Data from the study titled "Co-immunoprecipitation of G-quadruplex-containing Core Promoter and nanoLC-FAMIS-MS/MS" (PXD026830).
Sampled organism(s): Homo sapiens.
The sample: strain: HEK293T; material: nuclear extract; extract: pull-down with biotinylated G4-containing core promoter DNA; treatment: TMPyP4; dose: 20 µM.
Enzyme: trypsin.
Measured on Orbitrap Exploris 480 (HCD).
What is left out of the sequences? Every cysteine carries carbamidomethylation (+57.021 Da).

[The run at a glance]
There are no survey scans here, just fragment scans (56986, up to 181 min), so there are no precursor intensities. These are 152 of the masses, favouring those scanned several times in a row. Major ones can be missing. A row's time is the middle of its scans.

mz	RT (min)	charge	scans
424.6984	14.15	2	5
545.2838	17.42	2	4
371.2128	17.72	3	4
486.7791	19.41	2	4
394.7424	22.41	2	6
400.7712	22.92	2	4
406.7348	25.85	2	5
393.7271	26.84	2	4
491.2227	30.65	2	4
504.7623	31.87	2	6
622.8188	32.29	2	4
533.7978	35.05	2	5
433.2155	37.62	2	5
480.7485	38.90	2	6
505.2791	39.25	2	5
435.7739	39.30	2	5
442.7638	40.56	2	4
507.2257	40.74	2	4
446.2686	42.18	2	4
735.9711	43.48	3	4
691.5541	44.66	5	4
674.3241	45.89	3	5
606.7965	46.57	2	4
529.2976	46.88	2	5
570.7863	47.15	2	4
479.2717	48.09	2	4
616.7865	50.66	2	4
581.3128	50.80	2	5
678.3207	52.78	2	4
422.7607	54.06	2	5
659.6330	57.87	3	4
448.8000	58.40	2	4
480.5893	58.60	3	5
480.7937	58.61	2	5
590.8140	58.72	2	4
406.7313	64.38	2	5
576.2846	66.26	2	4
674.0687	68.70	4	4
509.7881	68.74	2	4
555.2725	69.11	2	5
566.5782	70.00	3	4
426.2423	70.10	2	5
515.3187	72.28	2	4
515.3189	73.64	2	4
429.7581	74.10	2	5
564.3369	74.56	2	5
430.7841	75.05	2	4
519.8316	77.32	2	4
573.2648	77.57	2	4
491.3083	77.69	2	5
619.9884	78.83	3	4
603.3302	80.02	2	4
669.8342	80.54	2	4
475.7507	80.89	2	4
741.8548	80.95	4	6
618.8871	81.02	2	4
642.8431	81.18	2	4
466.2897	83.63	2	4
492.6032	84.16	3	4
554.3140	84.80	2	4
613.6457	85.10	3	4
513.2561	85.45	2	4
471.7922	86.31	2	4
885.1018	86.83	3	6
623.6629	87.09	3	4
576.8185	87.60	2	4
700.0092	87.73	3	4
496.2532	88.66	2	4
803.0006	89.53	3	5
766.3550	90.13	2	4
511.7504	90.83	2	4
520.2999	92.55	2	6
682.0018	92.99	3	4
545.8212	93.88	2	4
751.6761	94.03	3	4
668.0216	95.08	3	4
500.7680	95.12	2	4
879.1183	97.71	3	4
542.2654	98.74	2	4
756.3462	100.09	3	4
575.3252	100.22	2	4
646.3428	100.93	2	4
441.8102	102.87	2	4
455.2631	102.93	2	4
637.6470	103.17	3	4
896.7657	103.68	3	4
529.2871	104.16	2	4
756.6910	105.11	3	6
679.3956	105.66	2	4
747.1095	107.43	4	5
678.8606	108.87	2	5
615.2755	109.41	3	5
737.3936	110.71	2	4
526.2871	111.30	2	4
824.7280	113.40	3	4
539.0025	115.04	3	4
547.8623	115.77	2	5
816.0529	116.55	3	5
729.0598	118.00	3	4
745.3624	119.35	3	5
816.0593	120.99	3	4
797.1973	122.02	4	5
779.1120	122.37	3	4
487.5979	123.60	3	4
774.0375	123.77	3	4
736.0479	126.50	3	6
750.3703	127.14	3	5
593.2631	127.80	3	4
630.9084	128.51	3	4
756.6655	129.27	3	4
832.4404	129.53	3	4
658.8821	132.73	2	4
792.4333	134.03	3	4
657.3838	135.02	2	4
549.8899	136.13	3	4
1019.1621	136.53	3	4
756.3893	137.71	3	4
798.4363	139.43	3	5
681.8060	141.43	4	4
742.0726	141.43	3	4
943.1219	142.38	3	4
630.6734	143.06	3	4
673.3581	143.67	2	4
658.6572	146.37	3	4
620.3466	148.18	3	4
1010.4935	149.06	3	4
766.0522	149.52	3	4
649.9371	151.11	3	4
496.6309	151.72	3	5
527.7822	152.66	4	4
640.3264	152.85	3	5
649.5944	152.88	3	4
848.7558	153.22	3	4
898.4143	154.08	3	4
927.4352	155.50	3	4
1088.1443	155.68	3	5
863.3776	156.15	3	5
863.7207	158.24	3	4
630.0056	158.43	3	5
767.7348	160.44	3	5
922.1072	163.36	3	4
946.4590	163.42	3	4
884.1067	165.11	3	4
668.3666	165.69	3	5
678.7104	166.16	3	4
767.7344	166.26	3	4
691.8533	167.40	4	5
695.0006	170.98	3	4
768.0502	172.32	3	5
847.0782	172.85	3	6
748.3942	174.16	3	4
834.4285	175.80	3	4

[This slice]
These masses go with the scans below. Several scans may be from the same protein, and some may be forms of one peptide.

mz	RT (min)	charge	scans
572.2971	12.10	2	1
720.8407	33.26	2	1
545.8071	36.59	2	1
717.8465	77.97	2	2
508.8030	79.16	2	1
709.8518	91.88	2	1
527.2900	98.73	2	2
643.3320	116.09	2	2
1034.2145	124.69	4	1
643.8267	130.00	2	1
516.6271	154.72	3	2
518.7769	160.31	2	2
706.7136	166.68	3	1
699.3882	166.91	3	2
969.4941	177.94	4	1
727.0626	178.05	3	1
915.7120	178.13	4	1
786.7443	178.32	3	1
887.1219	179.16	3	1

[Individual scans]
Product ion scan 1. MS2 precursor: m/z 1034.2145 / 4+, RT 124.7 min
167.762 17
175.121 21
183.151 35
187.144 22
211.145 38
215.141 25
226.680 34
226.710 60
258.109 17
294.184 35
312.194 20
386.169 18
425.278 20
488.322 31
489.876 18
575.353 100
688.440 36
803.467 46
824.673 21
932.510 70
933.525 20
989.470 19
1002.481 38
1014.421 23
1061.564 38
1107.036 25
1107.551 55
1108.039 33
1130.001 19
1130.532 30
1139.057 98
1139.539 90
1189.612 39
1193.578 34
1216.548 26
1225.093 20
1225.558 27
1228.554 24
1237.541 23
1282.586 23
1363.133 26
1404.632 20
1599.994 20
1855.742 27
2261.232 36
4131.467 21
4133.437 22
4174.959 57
Candidate peptides:
1. LTPLPEDNSM[+15.9949]NVDQDGDPSDRM[+15.9949]EVQEQEEDISSLIR (confidence 90%)
Source protein: DNA-dependent protein kinase catalytic subunit (PRKDC, P78527)
Assignments: y1 at 175.121, internal-PL-CO at 183.151, a2 at 187.144, internal-PL at 211.145, b2 at 215.141, internal-QE at 258.109, b3-H2O at 294.184, b3 at 312.194, internal-QEQ at 386.169, b4 at 425.278, y4 at 488.322, y5 at 575.353, y6 at 688.440, y7 at 803.467, y8 at 932.510, y9 at 1061.564, y19-NH3 2+ at 1130.532, y19 2+ at 1139.057, y10 at 1189.612, y21-NH3 2+ at 1216.548, b11 at 1228.554, y22 2+ at 1282.586

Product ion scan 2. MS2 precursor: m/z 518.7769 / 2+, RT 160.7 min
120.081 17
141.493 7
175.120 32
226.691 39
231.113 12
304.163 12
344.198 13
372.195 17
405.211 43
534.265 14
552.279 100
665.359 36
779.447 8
Candidate peptides:
1. [-17.0265]-QFLLFTER (confidence 99%)
Source protein: U3 small nucleolar RNA-associated protein 25 homolog (UTP25, Q68CQ4)
Assignments: imm(F) at 120.081, y1 at 175.120, a2 at 231.113, y2 at 304.163, a3 at 344.198, b3 at 372.195, y3 at 405.211, y4-H2O at 534.265, y4 at 552.279, y5 at 665.359

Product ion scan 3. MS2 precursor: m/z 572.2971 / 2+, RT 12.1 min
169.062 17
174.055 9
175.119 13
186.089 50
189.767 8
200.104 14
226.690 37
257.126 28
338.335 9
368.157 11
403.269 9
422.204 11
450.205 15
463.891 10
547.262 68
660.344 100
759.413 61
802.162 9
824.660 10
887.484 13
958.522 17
Candidate peptides:
1. ANAQVLGNNSR (confidence 99%)
Source protein: U3 small nucleolar RNA-associated protein 25 homolog (UTP25, Q68CQ4)
Assignments: b2-NH3 at 169.062, y1 at 175.119, b2 at 186.089, internal-AQ at 200.104, b3 at 257.126, b4-NH3 at 368.157, y5 at 547.262, y6 at 660.344, y7 at 759.413, y8 at 887.484, y9 at 958.522

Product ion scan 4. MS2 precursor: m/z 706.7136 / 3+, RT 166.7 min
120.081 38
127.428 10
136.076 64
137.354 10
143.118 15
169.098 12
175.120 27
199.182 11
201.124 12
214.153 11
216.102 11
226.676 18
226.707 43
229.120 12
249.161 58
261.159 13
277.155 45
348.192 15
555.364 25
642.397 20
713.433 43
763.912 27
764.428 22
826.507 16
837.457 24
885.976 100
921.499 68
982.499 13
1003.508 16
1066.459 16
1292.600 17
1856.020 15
Candidate peptides:
1. LYAPFYSSDILIASPLGLR with a sodium ion in place of a proton (+21.982 Da); the site is not settled (confidence 90%)
Source protein: U3 small nucleolar RNA-associated protein 25 homolog (UTP25, Q68CQ4)
Assignments: imm(F) at 120.081, imm(Y) at 136.076, internal-AP at 169.098, y1 at 175.120, a2 at 249.161, b2 at 277.155, b3 at 348.192, y5 at 555.364, y6 at 642.397, y7 at 713.433, y14 2+ at 763.912, y8 at 826.507, y15 2+ at 837.457, y16 2+ at 885.976, y17 2+ at 921.499, b9 at 1066.459, b11 at 1292.600

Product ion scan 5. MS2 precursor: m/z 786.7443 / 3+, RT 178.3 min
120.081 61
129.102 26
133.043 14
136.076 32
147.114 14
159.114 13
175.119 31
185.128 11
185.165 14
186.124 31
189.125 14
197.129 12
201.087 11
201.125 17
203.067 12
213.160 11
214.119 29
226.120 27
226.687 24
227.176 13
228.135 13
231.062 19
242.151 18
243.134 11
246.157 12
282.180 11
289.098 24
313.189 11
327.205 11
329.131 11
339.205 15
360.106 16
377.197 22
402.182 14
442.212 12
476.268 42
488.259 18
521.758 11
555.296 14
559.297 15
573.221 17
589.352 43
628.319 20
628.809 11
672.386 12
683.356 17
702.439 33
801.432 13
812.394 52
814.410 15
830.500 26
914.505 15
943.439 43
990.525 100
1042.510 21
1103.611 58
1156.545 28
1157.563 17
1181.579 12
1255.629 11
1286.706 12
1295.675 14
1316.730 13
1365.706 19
Candidate peptides:
1. CPALLQEMVNVICQLIVMAR (confidence 99%)
Source protein: Translocation protein SEC63 homolog (SEC63, Q9UGP8)
Assignments: a1 at 133.043, y1 at 175.119, internal-AL at 185.128, internal-VI-CO at 185.165, internal-VN-CO at 186.124, internal-VI at 213.160, internal-VN at 214.119, internal-LL at 227.176, internal-LQ at 242.151, y2 at 246.157, internal-PAL at 282.180, internal-CQ at 289.098, internal-VNV at 313.189, internal-NVI at 327.205, b3 at 329.131, y3 at 377.197, internal-ICQ at 402.182, b4 at 442.212, y4 at 476.268, b5 at 555.296, y5 at 589.352, b6 at 683.356, y6 at 702.439, b7 at 812.394, y7 at 830.500, b8 at 943.439, y8 at 990.525, b9 at 1042.510, y9 at 1103.611, b10 at 1156.545, b11 at 1255.629, y11 at 1316.730

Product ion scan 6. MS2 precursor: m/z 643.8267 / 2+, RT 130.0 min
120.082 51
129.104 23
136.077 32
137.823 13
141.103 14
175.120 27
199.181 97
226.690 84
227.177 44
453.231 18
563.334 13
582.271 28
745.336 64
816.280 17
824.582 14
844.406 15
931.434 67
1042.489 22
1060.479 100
Candidate peptides:
1. LLESVYEMFR (confidence 99%)
Source protein: DNA-dependent protein kinase catalytic subunit (PRKDC, P78527)
Assignments: imm(F) at 120.082, imm(Y) at 136.077, y1 at 175.120, a2 at 199.181, b2 at 227.177, y3 at 453.231, y4 at 582.271, y5 at 745.336, y6 at 844.406, y7 at 931.434, y8 at 1060.479

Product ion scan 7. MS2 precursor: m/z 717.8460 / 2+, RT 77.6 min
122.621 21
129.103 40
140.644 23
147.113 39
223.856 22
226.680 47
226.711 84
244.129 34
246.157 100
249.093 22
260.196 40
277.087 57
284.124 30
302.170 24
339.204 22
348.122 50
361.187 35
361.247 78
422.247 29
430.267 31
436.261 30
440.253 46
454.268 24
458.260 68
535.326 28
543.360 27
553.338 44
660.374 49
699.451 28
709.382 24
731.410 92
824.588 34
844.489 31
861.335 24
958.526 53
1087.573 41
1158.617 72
Candidate peptides:
1. M[+15.9949]EAENLASVIDAR (confidence 99%)
Source protein: U3 small nucleolar RNA-associated protein 25 homolog (UTP25, Q68CQ4)
Assignments: y2 at 246.157, a2 at 249.093, b2 at 277.087, b3-CH4SO at 284.124, b3 at 348.122, y3 at 361.187, y6 at 660.374, y7 at 731.410, y8 at 844.489, y9 at 958.526, y10 at 1087.573, y11 at 1158.617

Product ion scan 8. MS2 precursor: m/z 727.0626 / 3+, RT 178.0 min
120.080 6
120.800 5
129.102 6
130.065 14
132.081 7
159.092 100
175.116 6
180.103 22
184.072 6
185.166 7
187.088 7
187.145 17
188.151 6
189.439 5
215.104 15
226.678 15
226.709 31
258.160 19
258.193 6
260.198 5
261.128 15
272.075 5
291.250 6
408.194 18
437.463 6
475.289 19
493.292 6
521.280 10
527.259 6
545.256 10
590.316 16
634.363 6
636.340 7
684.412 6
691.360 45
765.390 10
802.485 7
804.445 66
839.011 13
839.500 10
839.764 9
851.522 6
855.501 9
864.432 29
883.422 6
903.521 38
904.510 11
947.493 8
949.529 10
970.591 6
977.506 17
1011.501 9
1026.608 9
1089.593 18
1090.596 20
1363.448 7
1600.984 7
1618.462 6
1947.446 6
Candidate peptides:
1. LM[+15.9949]FLLDDLLWVLTDSQLK (confidence 99%)
Source protein: Bridge-like lipid transfer protein family member 3A (BLTP3A, Q6BDS2)
Assignments: imm(F) at 120.080, y1-H2O at 129.102, imm(W) at 159.092, y2 at 260.198, b2 at 261.128, b3 at 408.194, y4 at 475.289, b4 at 521.280, y5 at 590.316, b5 at 634.363, y6 at 691.360, y7 at 804.445, b7 at 864.432, y8 at 903.521, b8 at 977.506, y9 at 1089.593, b9 at 1090.596

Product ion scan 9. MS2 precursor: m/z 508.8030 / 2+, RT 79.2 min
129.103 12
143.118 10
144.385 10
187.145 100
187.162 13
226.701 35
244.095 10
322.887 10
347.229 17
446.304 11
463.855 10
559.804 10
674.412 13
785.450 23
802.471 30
Candidate peptides:
1. TIQDLVSLK (confidence 90%)
Source protein: Translocation protein SEC63 homolog (SEC63, Q9UGP8)
Assignments: y1-H2O at 129.103, a2 at 187.145, internal-QD at 244.095, y3 at 347.229, y4 at 446.304, y6 at 674.412, y7-NH3 at 785.450, y7 at 802.471

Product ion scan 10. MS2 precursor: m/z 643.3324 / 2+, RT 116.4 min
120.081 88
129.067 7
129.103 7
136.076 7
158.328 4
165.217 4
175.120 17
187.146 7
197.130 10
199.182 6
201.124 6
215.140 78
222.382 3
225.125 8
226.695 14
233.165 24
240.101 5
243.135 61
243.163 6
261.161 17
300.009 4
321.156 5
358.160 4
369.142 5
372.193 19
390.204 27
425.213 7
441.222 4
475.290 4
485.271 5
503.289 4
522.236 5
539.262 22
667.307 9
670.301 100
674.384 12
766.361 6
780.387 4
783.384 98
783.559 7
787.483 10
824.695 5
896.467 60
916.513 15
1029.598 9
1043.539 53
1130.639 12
Candidate peptides:
1. ELFLIMNSYR (confidence 99%)
Source protein: U3 small nucleolar RNA-associated protein 25 homolog (UTP25, Q68CQ4)
Assignments: imm(F) at 120.081, imm(Y) at 136.076, y1 at 175.120, a2 at 215.140, b2-H2O at 225.125, internal-LF-CO at 233.165, b2 at 243.135, internal-LF at 261.161, y2-NH3 at 321.156, b3-H2O at 372.193, b3 at 390.204, y3 at 425.213, a4 at 475.290, b4 at 503.289, y4-NH3 at 522.236, y4 at 539.262, y5 at 670.301, y6-NH3 at 766.361, y6 at 783.384, y7 at 896.467, y8 at 1043.539

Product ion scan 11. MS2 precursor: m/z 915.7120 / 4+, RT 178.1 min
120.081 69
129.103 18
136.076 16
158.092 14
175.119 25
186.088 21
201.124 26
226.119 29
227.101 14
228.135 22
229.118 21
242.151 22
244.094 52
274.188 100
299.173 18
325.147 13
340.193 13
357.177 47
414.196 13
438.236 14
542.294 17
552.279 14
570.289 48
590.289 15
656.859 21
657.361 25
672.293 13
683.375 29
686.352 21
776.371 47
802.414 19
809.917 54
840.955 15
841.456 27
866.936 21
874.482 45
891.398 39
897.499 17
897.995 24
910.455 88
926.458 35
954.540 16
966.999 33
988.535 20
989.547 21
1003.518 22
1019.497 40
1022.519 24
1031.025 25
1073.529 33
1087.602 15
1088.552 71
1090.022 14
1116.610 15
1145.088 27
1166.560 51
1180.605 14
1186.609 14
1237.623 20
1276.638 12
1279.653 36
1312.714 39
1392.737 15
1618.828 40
Candidate peptides:
1. LDQGGVIQDFINALDQLSNPELLFKDWSNDVR (confidence 99%)
Source protein: DNA-dependent protein kinase catalytic subunit (PRKDC, P78527)
Assignments: imm(F) at 120.081, y1-NH3 at 158.092, y1 at 175.119, internal-QG at 186.088, a2 at 201.124, internal-IN at 228.135, b2 at 229.118, internal-IQ at 242.151, internal-DQ at 244.094, y2 at 274.188, internal-INA at 299.173, b3 at 357.177, b4 at 414.196, a6 at 542.294, b6-H2O at 552.279, b6 at 570.289, y5 at 590.289, b7 at 683.375, y6 at 776.371, y13 2+ at 809.917, y14 2+ at 866.936, y7 at 891.398, y15 2+ at 910.455, b9 at 926.458, y16 2+ at 966.999, y8 at 1019.497, y17-NH3 2+ at 1022.519, y17 2+ at 1031.025, b10 at 1073.529, y18 2+ at 1088.552, y19 2+ at 1145.088, y9 at 1166.560, y20 2+ at 1180.605, b11 at 1186.609, y21 2+ at 1237.623, y10 at 1279.653, y11 at 1392.737, y13 at 1618.828

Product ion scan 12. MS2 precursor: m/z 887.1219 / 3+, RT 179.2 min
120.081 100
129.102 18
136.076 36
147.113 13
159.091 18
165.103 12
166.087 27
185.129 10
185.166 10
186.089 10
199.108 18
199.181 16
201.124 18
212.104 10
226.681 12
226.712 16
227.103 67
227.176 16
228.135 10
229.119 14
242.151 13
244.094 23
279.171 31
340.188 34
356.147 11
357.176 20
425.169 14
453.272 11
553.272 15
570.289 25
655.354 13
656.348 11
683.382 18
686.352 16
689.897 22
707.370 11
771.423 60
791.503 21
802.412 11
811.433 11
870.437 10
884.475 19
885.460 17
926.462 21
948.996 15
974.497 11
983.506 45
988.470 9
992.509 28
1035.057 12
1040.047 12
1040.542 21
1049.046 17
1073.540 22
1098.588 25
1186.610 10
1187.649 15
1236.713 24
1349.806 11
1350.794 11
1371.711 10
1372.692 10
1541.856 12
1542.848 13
Compared with scan 11, the neutral mass is about 1000.48 Da lighter. Shared peaks include that scan's b2, b3, b6, b7, b9, b10 and b11. Shifted by that mass: scan 11's y9 to 166.087 (y1 here), y10 to 279.171 (y2 here).
Candidate peptides:
1. LDQGGVIQDFINALDQLSNPELLF (confidence 90%)
Source protein: DNA-dependent protein kinase catalytic subunit (PRKDC, P78527)
Assignments: imm(F) at 120.081, y1 at 166.087, a2 at 201.124, b2 at 229.119, y2 at 279.171, internal-PEL at 340.188, b3 at 357.176, internal-PELL at 453.272, b6-NH3 at 553.272, b6 at 570.289, b7 at 683.382, y7-NH3 at 802.412, b8 at 811.433, b9 at 926.462, b10 at 1073.540, b11 at 1186.610, b13 at 1371.711

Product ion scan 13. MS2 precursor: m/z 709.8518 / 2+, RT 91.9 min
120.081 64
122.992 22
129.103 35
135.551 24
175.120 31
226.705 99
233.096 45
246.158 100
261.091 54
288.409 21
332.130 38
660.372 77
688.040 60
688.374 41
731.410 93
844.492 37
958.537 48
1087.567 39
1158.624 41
Relative to scan 7, this peptide measures about 15.99 Da lighter. Shared peaks include scan 7's y2, y6, y7, y8, y9 and y11. Moved by the same mass: scan 7's b3 to 332.130.
Candidate peptides:
1. MEAENLASVIDAR (confidence 99%)
Source protein: U3 small nucleolar RNA-associated protein 25 homolog (UTP25, Q68CQ4)
Assignments: y1 at 175.120, a2 at 233.096, y2 at 246.158, b2 at 261.091, b3 at 332.130, y6 at 660.372, y7 at 731.410, y8 at 844.492, y9 at 958.537, y11 at 1158.624

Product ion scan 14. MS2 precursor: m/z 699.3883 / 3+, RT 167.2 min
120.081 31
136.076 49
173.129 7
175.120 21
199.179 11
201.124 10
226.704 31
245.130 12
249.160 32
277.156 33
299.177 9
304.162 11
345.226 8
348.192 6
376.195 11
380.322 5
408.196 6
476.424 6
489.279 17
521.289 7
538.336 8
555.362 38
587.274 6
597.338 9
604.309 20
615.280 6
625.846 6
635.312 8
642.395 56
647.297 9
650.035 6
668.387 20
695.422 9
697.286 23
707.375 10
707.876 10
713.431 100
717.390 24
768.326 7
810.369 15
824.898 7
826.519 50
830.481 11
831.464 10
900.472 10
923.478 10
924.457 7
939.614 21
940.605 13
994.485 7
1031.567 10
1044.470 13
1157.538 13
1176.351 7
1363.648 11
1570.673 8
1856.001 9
Compared with scan 4, the neutral mass is about 21.98 Da lighter. The peaks in common include that scan's b2, b3, y1, y5, y6, y7 and y8. Moved by the same mass: scan 4's b9 to 1044.470.
Candidate peptides:
1. LYAPFYSSDILIASPLGLR (confidence 99%)
Source protein: U3 small nucleolar RNA-associated protein 25 homolog (UTP25, Q68CQ4)
Assignments: imm(F) at 120.081, imm(Y) at 136.076, y1 at 175.120, internal-PF at 245.130, a2 at 249.160, b2 at 277.156, y3 at 345.226, b3 at 348.192, internal-PFY at 408.196, y5-NH3 at 538.336, y5 at 555.362, y6 at 642.395, y7-H2O at 695.422, internal-PFYSSD at 697.286, y7 at 713.431, y8 at 826.519, y9 at 939.614, b9 at 1044.470

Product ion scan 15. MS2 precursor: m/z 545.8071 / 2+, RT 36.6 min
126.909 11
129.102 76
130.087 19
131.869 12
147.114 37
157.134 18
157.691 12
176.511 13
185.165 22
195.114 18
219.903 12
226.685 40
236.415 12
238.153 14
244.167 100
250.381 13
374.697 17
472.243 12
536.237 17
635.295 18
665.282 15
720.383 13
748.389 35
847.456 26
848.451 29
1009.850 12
Candidate peptides:
1. KQLFACVPK (confidence 90%)
Source protein: Ankyrin repeat and KH domain-containing protein 1 (ANKHD1, Q8IWZ3)
Assignments: y1-H2O at 129.102, y1-NH3 at 130.087, y1 at 147.114, y2 at 244.167, b6 2+ at 374.697, b6 at 748.389, b7 at 847.456

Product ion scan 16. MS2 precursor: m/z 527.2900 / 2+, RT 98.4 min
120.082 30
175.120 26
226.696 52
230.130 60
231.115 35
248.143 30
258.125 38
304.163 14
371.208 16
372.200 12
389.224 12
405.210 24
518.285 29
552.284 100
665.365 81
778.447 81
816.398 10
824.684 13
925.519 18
Compared with scan 2, the neutral mass is about 17.03 Da heavier. Shared peaks include that scan's y1, y2, y3, y4 and y5. Moved by the same mass: that scan's b3 to 389.224.
Candidate peptides:
1. QFLLFTER (confidence 99%)
Source protein: U3 small nucleolar RNA-associated protein 25 homolog (UTP25, Q68CQ4)
Assignments: imm(F) at 120.082, y1 at 175.120, a2 at 248.143, b2-H2O at 258.125, y2 at 304.163, b3-H2O at 371.208, b3 at 389.224, y3 at 405.210, precursor-H2O 2+ at 518.285, y4 at 552.284, y5 at 665.365, y6 at 778.447, y7 at 925.519

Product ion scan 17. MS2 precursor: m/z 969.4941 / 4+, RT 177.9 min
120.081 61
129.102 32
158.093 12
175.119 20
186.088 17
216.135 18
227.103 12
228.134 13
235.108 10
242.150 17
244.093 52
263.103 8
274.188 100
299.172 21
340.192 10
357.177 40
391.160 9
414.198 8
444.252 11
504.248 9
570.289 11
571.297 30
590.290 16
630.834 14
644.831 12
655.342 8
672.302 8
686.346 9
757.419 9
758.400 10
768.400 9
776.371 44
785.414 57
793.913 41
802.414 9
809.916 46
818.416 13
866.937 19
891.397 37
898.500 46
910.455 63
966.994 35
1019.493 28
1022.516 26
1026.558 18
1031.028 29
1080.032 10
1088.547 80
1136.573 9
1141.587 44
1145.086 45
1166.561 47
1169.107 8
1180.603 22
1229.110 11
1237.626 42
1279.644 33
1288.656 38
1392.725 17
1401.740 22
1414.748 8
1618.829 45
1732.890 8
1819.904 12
Against scan 11, this peptide measures about 215.13 Da heavier. Recurring here: that scan's y14 2+, y15 2+, y16 2+, y17 2+, y18 2+, y19 2+, y20 2+ and y21 2+. Moved by the same mass: scan 11's b6 to 785.414 (b8 here), b7 to 898.500 (b9 here), b9 to 1141.587 (b11 here), b10 to 1288.656 (b12 here), b11 to 1401.740 (b13 here).
Candidate peptides:
1. SKLDQGGVIQDFINALDQLSNPELLFKDWSNDVR (confidence 99%)
Source protein: DNA-dependent protein kinase catalytic subunit (PRKDC, P78527)
Assignments: imm(F) at 120.081, y1-NH3 at 158.093, y1 at 175.119, internal-QG at 186.088, b2 at 216.135, internal-PE at 227.103, internal-IN at 228.134, internal-DF-CO at 235.108, internal-IQ at 242.150, internal-DQ at 244.093, internal-DF at 263.103, y2 at 274.188, internal-INA at 299.172, internal-LDQ at 357.177, internal-QDF at 391.160, internal-LDQG at 414.198, internal-IQDF at 504.248, b11 2+ at 571.297, y5 at 590.290, b12 2+ at 644.831, b7 at 686.346, a8 at 757.419, b14 2+ at 758.400, y6 at 776.371, b8 at 785.414, b15 2+ at 793.913, y13 2+ at 809.916, y14 2+ at 866.937, y7 at 891.397, b9 at 898.500, y15 2+ at 910.455, y16 2+ at 966.994, y8 at 1019.493, y17-NH3 2+ at 1022.516, b10 at 1026.558, y17 2+ at 1031.028, y18-NH3 2+ at 1080.032, y18 2+ at 1088.547, y19-NH3 2+ at 1136.573, b11 at 1141.587, y19 2+ at 1145.086, y9 at 1166.561, y20 2+ at 1180.603, y21-NH3 2+ at 1229.110, y21 2+ at 1237.626, y10 at 1279.644, b12 at 1288.656, y11 at 1392.725, b13 at 1401.740, y13 at 1618.829, y15 at 1819.904

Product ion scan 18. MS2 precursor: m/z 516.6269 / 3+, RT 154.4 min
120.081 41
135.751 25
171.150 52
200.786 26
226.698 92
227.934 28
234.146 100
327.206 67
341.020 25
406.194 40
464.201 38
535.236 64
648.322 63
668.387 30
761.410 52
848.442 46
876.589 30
Candidate peptides:
1. VVQLFISLLEGDSK (confidence 99%)
Source protein: U3 small nucleolar RNA-associated protein 25 homolog (UTP25, Q68CQ4)
Assignments: imm(F) at 120.081, a2 at 171.150, y2 at 234.146, b3 at 327.206, y4 at 406.194, y5 at 535.236, y6 at 648.322, y7 at 761.410, y8 at 848.442

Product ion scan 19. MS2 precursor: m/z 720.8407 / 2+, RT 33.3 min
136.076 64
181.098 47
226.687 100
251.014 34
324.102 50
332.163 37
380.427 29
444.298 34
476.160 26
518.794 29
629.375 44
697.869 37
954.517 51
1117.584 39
Candidate peptides:
1. YCVNM[+15.9949]QGQVAVR (confidence 90%)
Source protein: U3 small nucleolar RNA-associated protein 25 homolog (UTP25, Q68CQ4)
Assignments: imm(Y) at 136.076, b2 at 324.102, y4 at 444.298, y6 at 629.375, y9-CH4SO at 954.517, y10 at 1117.584

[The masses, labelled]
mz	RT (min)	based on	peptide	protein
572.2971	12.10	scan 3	ANAQVLGNNSR	UTP25
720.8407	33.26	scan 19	YCVNM[+15.9949]QGQVAVR	UTP25
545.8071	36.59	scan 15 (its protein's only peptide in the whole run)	KQLFACVPK	ANKHD1 (rests on one peptide)
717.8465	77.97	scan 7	M[+15.9949]EAENLASVIDAR	UTP25
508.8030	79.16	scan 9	TIQDLVSLK	SEC63
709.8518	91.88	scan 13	MEAENLASVIDAR	UTP25
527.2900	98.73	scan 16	QFLLFTER	UTP25
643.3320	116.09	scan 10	ELFLIMNSYR	UTP25
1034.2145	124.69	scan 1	LTPLPEDNSM[+15.9949]NVDQDGDPSDRM[+15.9949]EVQEQEEDISSLIR	PRKDC
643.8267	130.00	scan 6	LLESVYEMFR	PRKDC
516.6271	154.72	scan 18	VVQLFISLLEGDSK	UTP25
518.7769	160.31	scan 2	[-17.0265]-QFLLFTER	UTP25
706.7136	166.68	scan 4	LYAPFYSSDILIASPLGLR, carrying a sodium ion in place of a proton (+21.982 Da) at an undetermined site	UTP25
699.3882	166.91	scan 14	LYAPFYSSDILIASPLGLR	UTP25
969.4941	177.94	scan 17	SKLDQGGVIQDFINALDQLSNPELLFKDWSNDVR	PRKDC
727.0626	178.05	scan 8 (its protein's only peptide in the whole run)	LM[+15.9949]FLLDDLLWVLTDSQLK	BLTP3A (rests on one peptide)
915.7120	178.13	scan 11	LDQGGVIQDFINALDQLSNPELLFKDWSNDVR	PRKDC
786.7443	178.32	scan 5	CPALLQEMVNVICQLIVMAR	SEC63
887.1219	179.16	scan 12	LDQGGVIQDFINALDQLSNPELLF	PRKDC

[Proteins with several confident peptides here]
- Scans 1, 6, 11, 12 and 17: 5 peptides of DNA-dependent protein kinase catalytic subunit (PRKDC, P78527). These scans cover residues 1797-1806, 3197-3232 and 3560-3593 of its 4128 residues.
- Scans 2, 3, 4, 7, 10, 13, 14, 16, 18 and 19: 7 peptides of U3 small nucleolar RNA-associated protein 25 homolog (UTP25, Q68CQ4). These scans cover residues 281-290, 321-331, 368-381, 438-456, 549-560, 582-594 and 663-670 of its 756 residues.
- Scans 5 and 9: 2 peptides of Translocation protein SEC63 homolog (SEC63, Q9UGP8). These scans cover residues 329-348 and 408-416 of its 760 residues.